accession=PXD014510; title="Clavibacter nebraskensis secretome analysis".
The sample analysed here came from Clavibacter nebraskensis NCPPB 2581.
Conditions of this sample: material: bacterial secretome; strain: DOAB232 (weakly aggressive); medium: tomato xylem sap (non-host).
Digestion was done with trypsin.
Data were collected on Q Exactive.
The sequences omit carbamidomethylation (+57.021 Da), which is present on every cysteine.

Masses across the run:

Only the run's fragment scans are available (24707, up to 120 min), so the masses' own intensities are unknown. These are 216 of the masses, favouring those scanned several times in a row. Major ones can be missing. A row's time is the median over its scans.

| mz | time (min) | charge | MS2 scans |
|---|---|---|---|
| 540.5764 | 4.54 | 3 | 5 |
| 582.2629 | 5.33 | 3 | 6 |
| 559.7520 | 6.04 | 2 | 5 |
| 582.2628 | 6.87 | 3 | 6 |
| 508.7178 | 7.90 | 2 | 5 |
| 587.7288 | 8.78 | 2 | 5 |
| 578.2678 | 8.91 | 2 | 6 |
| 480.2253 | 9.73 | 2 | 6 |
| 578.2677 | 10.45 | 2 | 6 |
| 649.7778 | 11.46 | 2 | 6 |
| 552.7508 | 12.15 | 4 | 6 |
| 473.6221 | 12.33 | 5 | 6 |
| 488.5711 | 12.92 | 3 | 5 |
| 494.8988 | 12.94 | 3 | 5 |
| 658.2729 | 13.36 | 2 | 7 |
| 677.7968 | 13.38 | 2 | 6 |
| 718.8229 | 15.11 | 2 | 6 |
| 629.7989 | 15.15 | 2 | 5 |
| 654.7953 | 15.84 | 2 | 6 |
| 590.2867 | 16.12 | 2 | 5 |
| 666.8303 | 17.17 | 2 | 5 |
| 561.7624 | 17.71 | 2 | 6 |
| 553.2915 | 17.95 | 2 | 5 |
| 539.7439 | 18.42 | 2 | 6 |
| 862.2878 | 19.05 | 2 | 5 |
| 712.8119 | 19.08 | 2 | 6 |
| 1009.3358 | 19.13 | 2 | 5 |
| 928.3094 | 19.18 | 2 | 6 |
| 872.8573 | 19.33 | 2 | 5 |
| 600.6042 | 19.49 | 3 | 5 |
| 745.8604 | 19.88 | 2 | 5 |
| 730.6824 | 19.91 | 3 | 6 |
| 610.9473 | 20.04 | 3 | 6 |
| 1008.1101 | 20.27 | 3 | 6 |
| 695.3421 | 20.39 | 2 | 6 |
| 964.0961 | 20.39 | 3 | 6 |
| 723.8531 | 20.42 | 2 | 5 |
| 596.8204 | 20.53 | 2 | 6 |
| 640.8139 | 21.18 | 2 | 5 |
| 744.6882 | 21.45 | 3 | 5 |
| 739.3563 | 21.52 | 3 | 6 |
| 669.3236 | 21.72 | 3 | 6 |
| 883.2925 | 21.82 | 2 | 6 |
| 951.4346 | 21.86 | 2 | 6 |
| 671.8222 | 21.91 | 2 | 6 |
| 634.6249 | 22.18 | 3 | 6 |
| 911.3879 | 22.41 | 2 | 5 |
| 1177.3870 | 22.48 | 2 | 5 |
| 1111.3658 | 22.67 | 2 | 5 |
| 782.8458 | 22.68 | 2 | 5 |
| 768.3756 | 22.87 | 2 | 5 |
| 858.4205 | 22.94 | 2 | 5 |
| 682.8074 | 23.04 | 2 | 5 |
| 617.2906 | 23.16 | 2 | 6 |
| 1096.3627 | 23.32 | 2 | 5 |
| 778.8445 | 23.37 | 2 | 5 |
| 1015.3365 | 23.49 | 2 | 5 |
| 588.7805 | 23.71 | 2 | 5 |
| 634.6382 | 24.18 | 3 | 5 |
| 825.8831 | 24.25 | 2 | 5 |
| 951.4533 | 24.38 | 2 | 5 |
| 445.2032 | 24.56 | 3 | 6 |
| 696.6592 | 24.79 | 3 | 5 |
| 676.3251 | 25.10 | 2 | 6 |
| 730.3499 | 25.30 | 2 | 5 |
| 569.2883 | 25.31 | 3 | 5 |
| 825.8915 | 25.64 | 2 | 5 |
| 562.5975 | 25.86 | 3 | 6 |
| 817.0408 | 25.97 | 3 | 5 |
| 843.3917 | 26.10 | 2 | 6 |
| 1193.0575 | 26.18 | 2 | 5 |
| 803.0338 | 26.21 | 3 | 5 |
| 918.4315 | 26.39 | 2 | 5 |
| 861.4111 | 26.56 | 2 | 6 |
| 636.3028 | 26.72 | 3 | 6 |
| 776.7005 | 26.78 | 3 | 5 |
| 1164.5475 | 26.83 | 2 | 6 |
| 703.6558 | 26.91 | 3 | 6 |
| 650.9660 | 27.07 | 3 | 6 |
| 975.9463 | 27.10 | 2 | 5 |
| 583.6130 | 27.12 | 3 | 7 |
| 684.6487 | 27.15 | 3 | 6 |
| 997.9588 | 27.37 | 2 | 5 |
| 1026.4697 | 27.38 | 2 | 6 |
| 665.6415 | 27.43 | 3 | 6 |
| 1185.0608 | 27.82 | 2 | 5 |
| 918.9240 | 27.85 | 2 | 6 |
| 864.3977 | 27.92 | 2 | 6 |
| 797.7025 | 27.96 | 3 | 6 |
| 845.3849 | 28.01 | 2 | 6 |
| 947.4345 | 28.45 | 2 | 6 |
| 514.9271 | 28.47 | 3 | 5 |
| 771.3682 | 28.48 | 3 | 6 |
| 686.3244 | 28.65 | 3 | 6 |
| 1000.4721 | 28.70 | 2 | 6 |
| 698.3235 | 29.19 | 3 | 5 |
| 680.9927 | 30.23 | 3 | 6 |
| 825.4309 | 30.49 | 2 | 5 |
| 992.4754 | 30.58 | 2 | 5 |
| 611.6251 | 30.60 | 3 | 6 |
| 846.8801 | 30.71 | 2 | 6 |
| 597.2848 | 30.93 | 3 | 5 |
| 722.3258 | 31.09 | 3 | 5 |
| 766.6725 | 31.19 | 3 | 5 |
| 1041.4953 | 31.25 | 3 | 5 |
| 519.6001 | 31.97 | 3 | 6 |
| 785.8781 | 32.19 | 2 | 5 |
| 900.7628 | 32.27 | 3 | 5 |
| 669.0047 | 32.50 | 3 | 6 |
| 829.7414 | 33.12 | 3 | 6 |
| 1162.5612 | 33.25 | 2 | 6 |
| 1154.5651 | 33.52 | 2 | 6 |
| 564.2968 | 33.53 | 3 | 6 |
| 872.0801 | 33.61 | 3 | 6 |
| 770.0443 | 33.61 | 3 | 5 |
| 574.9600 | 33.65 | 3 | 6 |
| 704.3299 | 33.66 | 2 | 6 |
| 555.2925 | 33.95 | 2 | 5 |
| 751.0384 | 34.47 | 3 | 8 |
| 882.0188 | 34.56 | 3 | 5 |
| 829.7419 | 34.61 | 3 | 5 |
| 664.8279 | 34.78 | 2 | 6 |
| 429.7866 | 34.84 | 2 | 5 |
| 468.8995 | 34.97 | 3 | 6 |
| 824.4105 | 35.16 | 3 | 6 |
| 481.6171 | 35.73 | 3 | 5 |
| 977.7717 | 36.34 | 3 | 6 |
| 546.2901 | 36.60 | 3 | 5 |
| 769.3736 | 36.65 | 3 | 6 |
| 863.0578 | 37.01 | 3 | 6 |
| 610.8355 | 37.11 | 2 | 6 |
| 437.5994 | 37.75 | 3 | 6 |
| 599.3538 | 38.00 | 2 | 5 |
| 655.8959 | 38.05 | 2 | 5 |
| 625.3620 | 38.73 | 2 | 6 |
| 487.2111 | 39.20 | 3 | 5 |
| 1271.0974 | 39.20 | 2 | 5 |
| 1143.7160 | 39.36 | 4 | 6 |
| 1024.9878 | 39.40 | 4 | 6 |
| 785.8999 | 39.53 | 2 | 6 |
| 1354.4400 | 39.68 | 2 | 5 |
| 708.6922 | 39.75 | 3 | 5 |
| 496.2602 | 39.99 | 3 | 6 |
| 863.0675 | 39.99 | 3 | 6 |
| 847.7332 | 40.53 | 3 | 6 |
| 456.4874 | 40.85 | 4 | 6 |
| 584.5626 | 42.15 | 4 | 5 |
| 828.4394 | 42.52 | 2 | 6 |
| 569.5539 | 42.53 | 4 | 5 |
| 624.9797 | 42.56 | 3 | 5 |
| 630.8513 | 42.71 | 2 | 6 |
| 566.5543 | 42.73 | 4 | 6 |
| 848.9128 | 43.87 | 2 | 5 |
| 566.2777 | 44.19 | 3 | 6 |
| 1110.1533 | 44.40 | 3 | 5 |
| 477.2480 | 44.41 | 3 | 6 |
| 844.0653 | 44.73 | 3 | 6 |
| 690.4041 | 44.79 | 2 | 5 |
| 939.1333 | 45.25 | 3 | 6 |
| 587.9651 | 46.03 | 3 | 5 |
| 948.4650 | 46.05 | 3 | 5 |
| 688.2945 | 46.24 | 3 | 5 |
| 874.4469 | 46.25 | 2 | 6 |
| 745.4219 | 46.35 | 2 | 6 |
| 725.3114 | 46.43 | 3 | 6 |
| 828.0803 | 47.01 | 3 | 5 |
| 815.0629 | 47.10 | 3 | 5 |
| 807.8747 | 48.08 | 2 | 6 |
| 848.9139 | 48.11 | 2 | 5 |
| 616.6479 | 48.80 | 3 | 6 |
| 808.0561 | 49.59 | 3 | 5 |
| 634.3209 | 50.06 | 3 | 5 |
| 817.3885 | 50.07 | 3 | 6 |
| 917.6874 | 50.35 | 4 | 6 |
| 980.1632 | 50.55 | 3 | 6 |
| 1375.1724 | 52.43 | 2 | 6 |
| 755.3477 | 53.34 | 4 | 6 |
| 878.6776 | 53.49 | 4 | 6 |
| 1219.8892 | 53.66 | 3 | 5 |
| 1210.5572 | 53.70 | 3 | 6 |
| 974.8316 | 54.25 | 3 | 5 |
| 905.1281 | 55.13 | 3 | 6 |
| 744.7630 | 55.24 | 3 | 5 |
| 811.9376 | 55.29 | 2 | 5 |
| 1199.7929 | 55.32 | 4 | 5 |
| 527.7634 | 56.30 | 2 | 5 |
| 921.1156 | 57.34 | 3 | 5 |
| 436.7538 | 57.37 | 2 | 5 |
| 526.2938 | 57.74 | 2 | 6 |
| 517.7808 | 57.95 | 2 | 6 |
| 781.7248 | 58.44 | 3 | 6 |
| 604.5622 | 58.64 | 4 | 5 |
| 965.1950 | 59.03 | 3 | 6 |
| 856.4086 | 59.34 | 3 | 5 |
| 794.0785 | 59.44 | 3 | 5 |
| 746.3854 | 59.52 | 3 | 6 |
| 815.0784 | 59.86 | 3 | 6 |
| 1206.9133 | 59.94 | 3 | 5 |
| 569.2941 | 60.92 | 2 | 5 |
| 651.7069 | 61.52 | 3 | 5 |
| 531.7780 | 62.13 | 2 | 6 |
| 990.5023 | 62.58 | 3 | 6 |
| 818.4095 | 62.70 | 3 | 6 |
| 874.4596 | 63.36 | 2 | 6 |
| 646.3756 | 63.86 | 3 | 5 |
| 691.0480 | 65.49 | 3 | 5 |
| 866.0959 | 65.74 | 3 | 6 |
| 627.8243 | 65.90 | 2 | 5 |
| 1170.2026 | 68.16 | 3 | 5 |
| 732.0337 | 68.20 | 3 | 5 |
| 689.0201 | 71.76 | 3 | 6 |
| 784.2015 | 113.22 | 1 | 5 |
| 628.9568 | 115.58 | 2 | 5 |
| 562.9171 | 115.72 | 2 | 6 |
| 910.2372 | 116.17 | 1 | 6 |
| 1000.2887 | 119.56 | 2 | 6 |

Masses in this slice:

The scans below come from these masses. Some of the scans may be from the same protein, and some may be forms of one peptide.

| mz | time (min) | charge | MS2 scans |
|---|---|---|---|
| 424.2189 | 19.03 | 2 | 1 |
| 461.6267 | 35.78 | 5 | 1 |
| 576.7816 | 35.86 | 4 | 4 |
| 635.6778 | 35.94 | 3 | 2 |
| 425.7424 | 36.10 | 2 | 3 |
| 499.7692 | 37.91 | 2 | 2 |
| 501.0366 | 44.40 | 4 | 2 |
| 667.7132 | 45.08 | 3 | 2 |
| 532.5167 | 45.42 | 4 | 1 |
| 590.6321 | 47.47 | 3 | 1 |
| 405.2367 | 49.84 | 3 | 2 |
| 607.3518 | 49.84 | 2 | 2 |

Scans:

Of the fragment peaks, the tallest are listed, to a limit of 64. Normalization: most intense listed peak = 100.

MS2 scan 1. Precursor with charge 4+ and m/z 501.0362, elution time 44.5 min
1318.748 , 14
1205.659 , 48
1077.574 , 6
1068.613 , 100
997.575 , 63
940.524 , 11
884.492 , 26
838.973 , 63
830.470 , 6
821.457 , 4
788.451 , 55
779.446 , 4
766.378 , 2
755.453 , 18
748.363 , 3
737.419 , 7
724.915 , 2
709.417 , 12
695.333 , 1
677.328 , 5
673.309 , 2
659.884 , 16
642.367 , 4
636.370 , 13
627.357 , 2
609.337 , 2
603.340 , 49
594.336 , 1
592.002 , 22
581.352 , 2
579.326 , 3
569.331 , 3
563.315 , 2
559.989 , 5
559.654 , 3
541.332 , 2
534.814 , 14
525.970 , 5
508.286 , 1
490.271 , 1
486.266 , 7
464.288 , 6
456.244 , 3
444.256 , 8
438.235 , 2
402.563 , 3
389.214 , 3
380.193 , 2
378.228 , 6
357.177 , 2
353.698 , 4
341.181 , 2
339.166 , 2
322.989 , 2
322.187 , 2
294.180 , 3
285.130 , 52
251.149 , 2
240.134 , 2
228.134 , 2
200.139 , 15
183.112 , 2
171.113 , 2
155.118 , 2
Fragment annotation: 200.139 (a2), 228.134 (b2), 251.149 (internal IH), 322.187 (internal IHA), 357.177 (internal PTGT), 378.228 (y8 2+), 389.214 (y5), 402.563 (y12 3+), 444.256 (y18 4+), 456.244 (internal PTGTV), 486.266 (y6), 525.970 (y16 3+), 534.814 (y11 2+), 559.654 (y17 3+), 559.989 (y17 3+ isotope), 569.331 (internal PTGTVI), 592.002 (y18 3+), 594.336 (y12-H2O 2+), 603.340 (y12 2+), 642.367 (y7), 659.884 (y13 2+), 709.417 (y14 2+), 755.453 (y8), 779.446 (y16-H2O 2+), 788.451 (y16 2+), 838.973 (y17 2+), 884.492 (y9), 997.575 (y10), 1068.613 (y11), 1318.748 (y13)
Matches: {"NIPTGTVIHAIELRPGGGAK": "very strong, 99%"}
Source protein: Large ribosomal subunit protein uL2 (rplB, A0AAI8ZKA1)
Likely also present: ELHLDSATTAGIFK/3 at m/z 501.60, with 294.180 (y2), 380.193 (b3), 464.288 (y4), 636.370 (y6), 695.333 (b6), 737.419 (y7)

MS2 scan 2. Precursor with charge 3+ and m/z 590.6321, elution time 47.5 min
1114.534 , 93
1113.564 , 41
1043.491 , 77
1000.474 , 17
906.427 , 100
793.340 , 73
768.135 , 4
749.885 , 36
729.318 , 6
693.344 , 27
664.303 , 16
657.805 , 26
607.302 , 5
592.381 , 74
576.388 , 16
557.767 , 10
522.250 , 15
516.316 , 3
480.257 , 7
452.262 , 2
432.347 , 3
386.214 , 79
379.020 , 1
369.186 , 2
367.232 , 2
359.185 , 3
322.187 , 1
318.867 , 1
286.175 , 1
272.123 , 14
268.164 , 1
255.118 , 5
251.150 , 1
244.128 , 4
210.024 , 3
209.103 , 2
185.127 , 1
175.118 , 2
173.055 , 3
Fragment annotation: 173.055 (b2), 175.118 (y1), 185.127 (internal LA), 209.103 (internal AH), 244.128 (a3), 251.150 (internal HI), 268.164 (internal LAT-H2O), 272.123 (b3), 286.175 (internal LAT), 322.187 (internal AHI), 369.186 (y3-NH3), 386.214 (y3), 522.250 (y8 2+), 557.767 (y9 2+), 607.302 (y10 2+), 664.303 (y5), 693.344 (y12 2+), 749.885 (y13 2+), 793.340 (y6), 906.427 (y7), 1043.491 (y8), 1114.534 (y9)
Matches: {"DGVLATVAHIEYDPNR": "very strong, 99%"}
Source protein: Large ribosomal subunit protein uL2 (rplB, A0AAI8ZKA1)

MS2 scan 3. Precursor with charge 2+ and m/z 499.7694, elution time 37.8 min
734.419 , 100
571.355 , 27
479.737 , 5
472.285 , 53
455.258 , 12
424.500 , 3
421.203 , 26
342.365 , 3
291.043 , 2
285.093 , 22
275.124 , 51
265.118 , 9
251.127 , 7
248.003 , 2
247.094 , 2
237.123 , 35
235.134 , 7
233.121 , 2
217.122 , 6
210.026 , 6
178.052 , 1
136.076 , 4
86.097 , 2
Fragment annotation: 86.097 (imm L/I), 136.076 (imm Y), 237.123 (a2), 265.118 (b2), 455.258 (y4-NH3), 472.285 (y4), 571.355 (y5), 734.419 (y6)
Matches: {"TYYVPSLR": "strong, 90%"}
Source protein: Large ribosomal subunit protein bL28 (rpmB, A0AAI8ZKU5)

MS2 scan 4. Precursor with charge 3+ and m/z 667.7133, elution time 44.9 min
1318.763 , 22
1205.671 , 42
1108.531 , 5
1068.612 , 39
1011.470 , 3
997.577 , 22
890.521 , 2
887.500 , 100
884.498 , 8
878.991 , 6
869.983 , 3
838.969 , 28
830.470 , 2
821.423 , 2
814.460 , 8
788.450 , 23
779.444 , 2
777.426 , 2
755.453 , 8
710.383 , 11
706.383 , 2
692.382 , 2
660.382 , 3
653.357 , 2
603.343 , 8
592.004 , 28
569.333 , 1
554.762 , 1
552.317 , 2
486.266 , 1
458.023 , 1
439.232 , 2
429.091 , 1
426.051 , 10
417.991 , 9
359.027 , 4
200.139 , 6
The same neutral mass as scan 1, at another charge and at about the same time. The peaks in common include that scan's y9, y10, y11, y12 2+, y13, y16 2+, y17 2+ and y18 3+.
Fragment annotation: 200.139 (a2), 486.266 (y6), 592.004 (y18 3+), 603.343 (y12 2+), 755.453 (y8), 788.450 (y16 2+), 830.470 (y17-NH3 2+), 838.969 (y17 2+), 878.991 (y18-NH3 2+), 884.498 (y9), 887.500 (y18 2+), 997.577 (y10), 1068.612 (y11), 1205.671 (y12), 1318.763 (y13)
Matches: {"NIPTGTVIHAIELRPGGGAK": "very strong, 99%"}
Source protein: Large ribosomal subunit protein uL2 (rplB, A0AAI8ZKA1)
Likely also present: LKDPNVDGIGAPAVGVGPGDEGTLTYR/4 at m/z 667.85, with 439.232 (y3), 552.317 (y4), 653.357 (y5), 710.383 (y6), 1011.470 (y9), 1108.531 (y10)

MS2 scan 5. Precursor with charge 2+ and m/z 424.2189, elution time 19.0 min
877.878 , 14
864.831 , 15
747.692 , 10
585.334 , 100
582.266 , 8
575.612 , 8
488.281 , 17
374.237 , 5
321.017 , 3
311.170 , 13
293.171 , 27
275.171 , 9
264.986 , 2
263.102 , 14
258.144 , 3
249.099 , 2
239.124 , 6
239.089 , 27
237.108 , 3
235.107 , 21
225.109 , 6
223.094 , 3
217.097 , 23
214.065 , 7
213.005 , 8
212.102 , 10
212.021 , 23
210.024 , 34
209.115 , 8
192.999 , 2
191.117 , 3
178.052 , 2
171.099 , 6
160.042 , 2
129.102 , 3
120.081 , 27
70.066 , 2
Fragment annotation: 70.066 (imm P), 120.081 (imm F), 129.102 (y1-H2O), 212.102 (internal PN), 235.107 (a2), 258.144 (y2-NH3), 263.102 (b2), 275.171 (y2), 293.171 (y5 2+), 311.170 (internal PNV), 374.237 (y3), 488.281 (y4), 585.334 (y5)
Matches: {"FDPNVQK": "moderate, 75%"}
Source protein: Large ribosomal subunit protein bL28 (rpmB, A0AAI8ZKU5), if the peptide is right

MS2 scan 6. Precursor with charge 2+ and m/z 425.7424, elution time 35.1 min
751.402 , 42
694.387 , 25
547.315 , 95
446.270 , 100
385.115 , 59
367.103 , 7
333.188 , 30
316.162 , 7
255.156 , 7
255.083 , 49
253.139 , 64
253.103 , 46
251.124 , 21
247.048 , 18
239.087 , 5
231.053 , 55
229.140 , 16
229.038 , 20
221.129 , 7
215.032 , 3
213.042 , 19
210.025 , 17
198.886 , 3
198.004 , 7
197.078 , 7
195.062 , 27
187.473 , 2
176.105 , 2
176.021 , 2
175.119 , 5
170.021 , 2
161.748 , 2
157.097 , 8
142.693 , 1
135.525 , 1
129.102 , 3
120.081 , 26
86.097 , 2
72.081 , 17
Fragment annotation: 72.081 (imm V), 86.097 (imm L/I), 120.081 (imm F), 129.102 (a2), 157.097 (b2), 175.119 (y1), 316.162 (y3-NH3), 333.188 (y3), 446.270 (y4), 547.315 (y5), 694.387 (y6), 751.402 (y7)
Matches: {"VGFTLSAR": "very strong, 98%"}
Source protein: Conserved secreted protein (CMN_01189, A0AAI8ZHM3)

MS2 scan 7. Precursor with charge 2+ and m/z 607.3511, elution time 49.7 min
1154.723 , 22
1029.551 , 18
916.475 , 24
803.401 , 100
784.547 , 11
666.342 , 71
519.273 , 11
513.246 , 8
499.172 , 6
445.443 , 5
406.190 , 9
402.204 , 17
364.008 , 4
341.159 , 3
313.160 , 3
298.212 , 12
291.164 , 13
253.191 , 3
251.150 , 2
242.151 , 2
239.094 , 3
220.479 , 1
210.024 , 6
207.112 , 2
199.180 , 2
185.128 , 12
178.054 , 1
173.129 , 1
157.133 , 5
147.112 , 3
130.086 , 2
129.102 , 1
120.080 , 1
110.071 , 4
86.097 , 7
Fragment annotation: 86.097 (imm L/I), 110.071 (imm H), 120.080 (imm F), 129.102 (y1-H2O), 130.086 (y1-NH3), 147.112 (y1), 157.133 (a2), 185.128 (b2), 251.150 (internal LH), 291.164 (y3), 298.212 (b3), 402.204 (y7 2+), 406.190 (y4), 513.246 (internal HFID), 519.273 (y5), 666.342 (y6), 803.401 (y7), 916.475 (y8)
Matches: {"IALLHFIDGSK": "very strong, 99%"}
Source protein: Large ribosomal subunit protein uL2 (rplB, A0AAI8ZKA1)

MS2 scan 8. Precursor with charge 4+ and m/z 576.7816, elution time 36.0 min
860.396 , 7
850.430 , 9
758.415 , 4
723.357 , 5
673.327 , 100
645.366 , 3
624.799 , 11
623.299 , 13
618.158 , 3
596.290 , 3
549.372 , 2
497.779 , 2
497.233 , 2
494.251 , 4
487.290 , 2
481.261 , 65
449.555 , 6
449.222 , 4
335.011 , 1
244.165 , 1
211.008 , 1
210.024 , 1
Fragment annotation: 449.222 (y12 3+), 449.555 (y12 3+ isotope), 494.251 (y8 2+), 596.290 (y10 2+), 623.299 (y5), 624.799 (y11 2+), 673.327 (y12 2+), 850.430 (y7), 860.396 (b9)
Matches: {"AATCQVTGAVPGFGHNISHSHR": "strong, 90%"}
Source protein: Large ribosomal subunit protein bL28 (rpmB, A0AAI8ZKU5)

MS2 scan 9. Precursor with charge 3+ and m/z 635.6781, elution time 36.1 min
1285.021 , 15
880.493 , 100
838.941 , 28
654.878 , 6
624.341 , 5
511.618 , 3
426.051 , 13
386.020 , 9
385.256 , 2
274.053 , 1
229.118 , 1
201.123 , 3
Fragment annotation: 201.123 (a2), 229.118 (b2), 385.256 (y3), 838.941 (y16 2+), 880.493 (y8)
Matches: {"VESGPQADIKPGNNLPLR": "weak, 60%"}
Source protein: Large ribosomal subunit protein uL2 (rplB, A0AAI8ZKA1), if the peptide is right

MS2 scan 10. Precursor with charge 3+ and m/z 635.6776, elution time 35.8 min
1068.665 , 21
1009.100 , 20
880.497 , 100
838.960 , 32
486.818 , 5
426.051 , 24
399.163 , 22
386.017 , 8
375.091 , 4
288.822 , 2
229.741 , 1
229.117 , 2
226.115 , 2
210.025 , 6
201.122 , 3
Fragment annotation: 201.122 (a2), 229.117 (b2), 838.960 (y16 2+), 880.497 (y8)
Matches: {"VESGPQADIKPGNNLPLR": "weak, 60%"}
Source protein: Large ribosomal subunit protein uL2 (rplB, A0AAI8ZKA1), if the peptide is right

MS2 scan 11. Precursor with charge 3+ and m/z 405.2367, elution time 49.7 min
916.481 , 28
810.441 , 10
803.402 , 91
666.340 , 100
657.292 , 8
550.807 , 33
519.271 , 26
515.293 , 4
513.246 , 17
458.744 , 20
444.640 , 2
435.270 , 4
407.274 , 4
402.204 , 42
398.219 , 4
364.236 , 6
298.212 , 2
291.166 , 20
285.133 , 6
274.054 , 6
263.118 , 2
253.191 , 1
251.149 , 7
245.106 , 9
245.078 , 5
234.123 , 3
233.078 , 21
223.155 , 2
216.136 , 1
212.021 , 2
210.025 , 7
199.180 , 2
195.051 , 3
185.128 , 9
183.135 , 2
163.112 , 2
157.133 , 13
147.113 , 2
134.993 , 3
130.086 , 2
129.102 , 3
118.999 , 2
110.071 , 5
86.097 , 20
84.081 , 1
The same neutral mass as scan 7, at another charge and at about the same time. Shared peaks include that scan's b3, y1, y3, y5, y6, y7, y7 2+ and y8.
Fragment annotation: 84.081 (imm K-NH3), 86.097 (imm L/I), 110.071 (imm H), 129.102 (y1-H2O), 130.086 (y1-NH3), 147.113 (y1), 157.133 (a2), 185.128 (b2), 216.136 (y2-H2O), 223.155 (internal LH-CO), 251.149 (internal LH), 285.133 (internal HF), 291.166 (y3), 298.212 (b3), 364.236 (internal LLH), 398.219 (internal LHF), 402.204 (y7 2+), 435.270 (internal ALLH), 458.744 (y8 2+), 513.246 (internal HFID), 515.293 (y9 2+), 519.271 (y5), 550.807 (y10 2+), 666.340 (y6), 803.402 (y7), 916.481 (y8)
Matches: {"IALLHFIDGSK": "very strong, 99%"}
Source protein: Large ribosomal subunit protein uL2 (rplB, A0AAI8ZKA1)

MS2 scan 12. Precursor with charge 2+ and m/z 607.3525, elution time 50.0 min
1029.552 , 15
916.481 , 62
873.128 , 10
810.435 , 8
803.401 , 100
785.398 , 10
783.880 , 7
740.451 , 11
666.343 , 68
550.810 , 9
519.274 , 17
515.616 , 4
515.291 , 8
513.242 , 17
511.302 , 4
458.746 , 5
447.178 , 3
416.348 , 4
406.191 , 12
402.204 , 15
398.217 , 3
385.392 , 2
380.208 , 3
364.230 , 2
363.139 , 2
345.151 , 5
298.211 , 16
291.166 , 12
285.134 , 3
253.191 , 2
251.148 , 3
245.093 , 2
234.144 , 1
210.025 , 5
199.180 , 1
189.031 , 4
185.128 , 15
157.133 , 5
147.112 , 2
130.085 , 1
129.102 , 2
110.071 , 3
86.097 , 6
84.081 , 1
The same neutral mass as scan 11, at another charge and at about the same time. Recurring here: scan 11's y5, y6, y7, y7 2+, y8, y8 2+, y9 2+ and y10 2+.
Fragment annotation: 84.081 (imm K-NH3), 86.097 (imm L/I), 110.071 (imm H), 129.102 (y1-H2O), 130.085 (y1-NH3), 147.112 (y1), 157.133 (a2), 185.128 (b2), 234.144 (y2), 251.148 (internal LH), 285.134 (internal HF), 291.166 (y3), 298.211 (b3), 364.230 (internal LLH), 398.217 (internal LHF), 402.204 (y7 2+), 406.191 (y4), 458.746 (y8 2+), 511.302 (internal LLHF), 513.242 (internal HFID), 515.291 (y9 2+), 519.274 (y5), 550.810 (y10 2+), 666.343 (y6), 785.398 (y7-H2O), 803.401 (y7), 916.481 (y8)
Matches: {"IALLHFIDGSK": "very strong, 99%"}
Source protein: Large ribosomal subunit protein uL2 (rplB, A0AAI8ZKA1)

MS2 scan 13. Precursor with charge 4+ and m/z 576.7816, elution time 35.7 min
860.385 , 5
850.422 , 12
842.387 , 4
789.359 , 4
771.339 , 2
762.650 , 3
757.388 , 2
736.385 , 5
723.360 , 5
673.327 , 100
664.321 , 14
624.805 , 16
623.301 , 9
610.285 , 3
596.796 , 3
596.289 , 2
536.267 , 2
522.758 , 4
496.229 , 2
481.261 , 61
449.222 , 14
The same precursor as scan 8 and at about the same time. The peaks in common include scan 8's b9, y5, y7, y10 2+, y11 2+, y12 2+ and y12 3+.
Fragment annotation: 449.222 (y12 3+), 496.229 (internal PGFGH), 522.758 (y9 2+), 536.267 (y4), 596.289 (y10 2+), 623.301 (y5), 624.805 (y11 2+), 664.321 (y12-H2O 2+), 673.327 (y12 2+), 736.385 (y6), 771.339 (b8-H2O), 789.359 (b8), 842.387 (b9-H2O), 850.422 (y7), 860.385 (b9)
Matches: {"AATCQVTGAVPGFGHNISHSHR": "strong, 90%"}
Source protein: Large ribosomal subunit protein bL28 (rpmB, A0AAI8ZKU5)

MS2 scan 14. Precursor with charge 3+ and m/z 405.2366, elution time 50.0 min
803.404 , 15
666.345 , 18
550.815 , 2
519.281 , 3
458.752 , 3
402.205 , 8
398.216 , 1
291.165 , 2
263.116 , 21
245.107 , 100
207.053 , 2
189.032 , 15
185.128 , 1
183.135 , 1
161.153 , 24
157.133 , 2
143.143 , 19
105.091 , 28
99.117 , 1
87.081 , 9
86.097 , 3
Same precursor as scan 11 and at about the same time. The peaks in common include that scan's b2, y3, y5, y6, y7, y7 2+, y8 2+ and y10 2+.
Fragment annotation: 86.097 (imm L/I), 157.133 (a2), 185.128 (b2), 291.165 (y3), 398.216 (internal LHF), 402.205 (y7 2+), 458.752 (y8 2+), 519.281 (y5), 550.815 (y10 2+), 666.345 (y6), 803.404 (y7)
Matches: {"IALLHFIDGSK": "very strong, 99%"}
Source protein: Large ribosomal subunit protein uL2 (rplB, A0AAI8ZKA1)

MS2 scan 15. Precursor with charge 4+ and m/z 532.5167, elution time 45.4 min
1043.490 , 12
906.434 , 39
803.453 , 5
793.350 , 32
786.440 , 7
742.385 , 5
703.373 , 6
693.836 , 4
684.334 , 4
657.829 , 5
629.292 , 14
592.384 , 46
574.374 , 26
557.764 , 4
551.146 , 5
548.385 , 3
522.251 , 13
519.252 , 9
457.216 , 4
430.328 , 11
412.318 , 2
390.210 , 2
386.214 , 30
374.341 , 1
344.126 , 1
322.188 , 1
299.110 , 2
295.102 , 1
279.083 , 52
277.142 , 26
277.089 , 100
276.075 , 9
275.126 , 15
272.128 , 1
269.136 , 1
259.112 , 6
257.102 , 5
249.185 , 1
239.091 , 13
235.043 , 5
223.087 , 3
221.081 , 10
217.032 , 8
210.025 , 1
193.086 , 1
Against scan 2, the neutral mass is about 357.16 Da heavier. Shared peaks include scan 2's y3, y6, y7, y8, y8 2+ and y9 2+. Shifted by that mass: scan 2's b3 to 629.292 (b6 here).
Fragment annotation: 257.102 (b5-NH3 2+), 322.188 (internal AHI), 386.214 (y3), 522.251 (y8 2+), 557.764 (y9 2+), 629.292 (b6), 657.829 (y11 2+), 684.334 (y12-H2O 2+), 742.385 (b7), 793.350 (y6), 906.434 (y7), 1043.490 (y8)
Matches: {"NDKDGVLATVAHIEYDPNR": "strong, 90%"}
Source protein: Large ribosomal subunit protein uL2 (rplB, A0AAI8ZKA1)

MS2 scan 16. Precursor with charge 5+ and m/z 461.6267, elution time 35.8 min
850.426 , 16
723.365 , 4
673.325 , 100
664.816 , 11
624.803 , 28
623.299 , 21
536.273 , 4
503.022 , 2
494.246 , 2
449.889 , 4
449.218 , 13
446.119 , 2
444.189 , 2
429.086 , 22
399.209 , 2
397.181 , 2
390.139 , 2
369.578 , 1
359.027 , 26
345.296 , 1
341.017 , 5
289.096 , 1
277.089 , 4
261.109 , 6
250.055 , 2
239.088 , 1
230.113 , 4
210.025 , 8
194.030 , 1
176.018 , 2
Same neutral mass as scan 8, in a different charge state and at about the same time. The peaks in common include that scan's y5, y7, y8 2+, y11 2+, y12 2+ and y12 3+.
Fragment annotation: 230.113 (internal TGA), 289.096 (internal CQ), 399.209 (y3), 449.218 (y12 3+), 494.246 (y8 2+), 536.273 (y4), 623.299 (y5), 624.803 (y11 2+), 664.816 (y12-NH3 2+), 673.325 (y12 2+), 850.426 (y7)
Matches: {"AATCQVTGAVPGFGHNISHSHR": "strong, 90%"}
Source protein: Large ribosomal subunit protein bL28 (rpmB, A0AAI8ZKU5)

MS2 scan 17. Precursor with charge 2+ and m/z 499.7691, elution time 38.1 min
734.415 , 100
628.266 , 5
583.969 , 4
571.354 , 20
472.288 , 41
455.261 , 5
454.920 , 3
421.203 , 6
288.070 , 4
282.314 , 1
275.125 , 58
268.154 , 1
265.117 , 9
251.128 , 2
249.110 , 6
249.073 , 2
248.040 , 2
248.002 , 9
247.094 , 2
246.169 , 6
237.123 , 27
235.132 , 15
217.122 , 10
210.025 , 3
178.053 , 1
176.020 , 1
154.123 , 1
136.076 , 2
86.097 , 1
The same precursor as scan 3 and at about the same time. The peaks in common include that scan's b2, y4, y5 and y6.
Fragment annotation: 86.097 (imm L/I), 136.076 (imm Y), 237.123 (a2), 265.117 (b2), 455.261 (y4-NH3), 472.288 (y4), 571.354 (y5), 734.415 (y6)
Matches: {"TYYVPSLR": "strong, 90%"}
Source protein: Large ribosomal subunit protein bL28 (rpmB, A0AAI8ZKU5)

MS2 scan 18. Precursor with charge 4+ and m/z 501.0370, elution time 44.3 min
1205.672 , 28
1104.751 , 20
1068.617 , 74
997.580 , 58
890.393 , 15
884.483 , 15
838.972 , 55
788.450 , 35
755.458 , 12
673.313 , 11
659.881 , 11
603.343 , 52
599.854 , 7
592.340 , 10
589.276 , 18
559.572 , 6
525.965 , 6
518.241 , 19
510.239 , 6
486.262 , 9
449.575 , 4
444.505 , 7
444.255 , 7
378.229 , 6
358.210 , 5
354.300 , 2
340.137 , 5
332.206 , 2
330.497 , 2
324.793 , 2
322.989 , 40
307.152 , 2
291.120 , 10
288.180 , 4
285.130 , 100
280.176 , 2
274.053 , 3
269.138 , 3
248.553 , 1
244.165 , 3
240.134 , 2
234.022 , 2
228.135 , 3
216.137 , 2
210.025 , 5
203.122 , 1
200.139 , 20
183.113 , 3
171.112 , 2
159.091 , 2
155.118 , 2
The same neutral mass as scan 4, at another charge. Shared peaks include scan 4's y8, y9, y10, y11, y12, y12 2+, y16 2+ and y17 2+.
Fragment annotation: 200.139 (a2), 228.135 (b2), 378.229 (y8 2+), 444.255 (y18 4+), 444.505 (y18 4+ isotope), 486.262 (y6), 525.965 (y16 3+), 603.343 (y12 2+), 659.881 (y13 2+), 755.458 (y8), 788.450 (y16 2+), 838.972 (y17 2+), 884.483 (y9), 997.580 (y10), 1068.617 (y11), 1205.672 (y12)
Matches: {"NIPTGTVIHAIELRPGGGAK": "very strong, 99%"}
Source protein: Large ribosomal subunit protein uL2 (rplB, A0AAI8ZKA1)

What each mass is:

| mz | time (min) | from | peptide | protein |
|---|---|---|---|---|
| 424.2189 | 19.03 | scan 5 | FDPNVQK (uncertain) | rpmB, if the peptide is right |
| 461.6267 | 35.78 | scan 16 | AATCQVTGAVPGFGHNISHSHR | rpmB |
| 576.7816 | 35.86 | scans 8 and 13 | AATCQVTGAVPGFGHNISHSHR | rpmB |
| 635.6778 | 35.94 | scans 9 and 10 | VESGPQADIKPGNNLPLR (uncertain) | rplB, if the peptide is right |
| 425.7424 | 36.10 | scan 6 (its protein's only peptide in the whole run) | VGFTLSAR | Conserved secreted protein (A0AAI8ZHM3) (rests on one peptide) |
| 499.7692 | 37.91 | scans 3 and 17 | TYYVPSLR | rpmB |
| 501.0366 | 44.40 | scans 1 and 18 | NIPTGTVIHAIELRPGGGAK | rplB |
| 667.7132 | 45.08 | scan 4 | NIPTGTVIHAIELRPGGGAK | rplB |
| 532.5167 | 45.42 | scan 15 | NDKDGVLATVAHIEYDPNR | rplB |
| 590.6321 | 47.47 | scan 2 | DGVLATVAHIEYDPNR | rplB |
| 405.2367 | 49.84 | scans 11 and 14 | IALLHFIDGSK | rplB |
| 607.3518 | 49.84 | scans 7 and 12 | IALLHFIDGSK | rplB |

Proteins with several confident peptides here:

- Scans 1, 2, 4, 7, 11, 12, 14, 15 and 18: 4 peptides of Large ribosomal subunit protein uL2 (rplB, A0AAI8ZKA1). These scans cover residues 70-88, 92-102 and 135-154 of its 279 residues. Scans 9 and 10 may belong here too.
- Scans 3, 8, 13, 16 and 17: 2 peptides of Large ribosomal subunit protein bL28 (rpmB, A0AAI8ZKU5). These scans cover residues 2-23 and 37-44 of its 78 residues. Scan 5 may belong here too.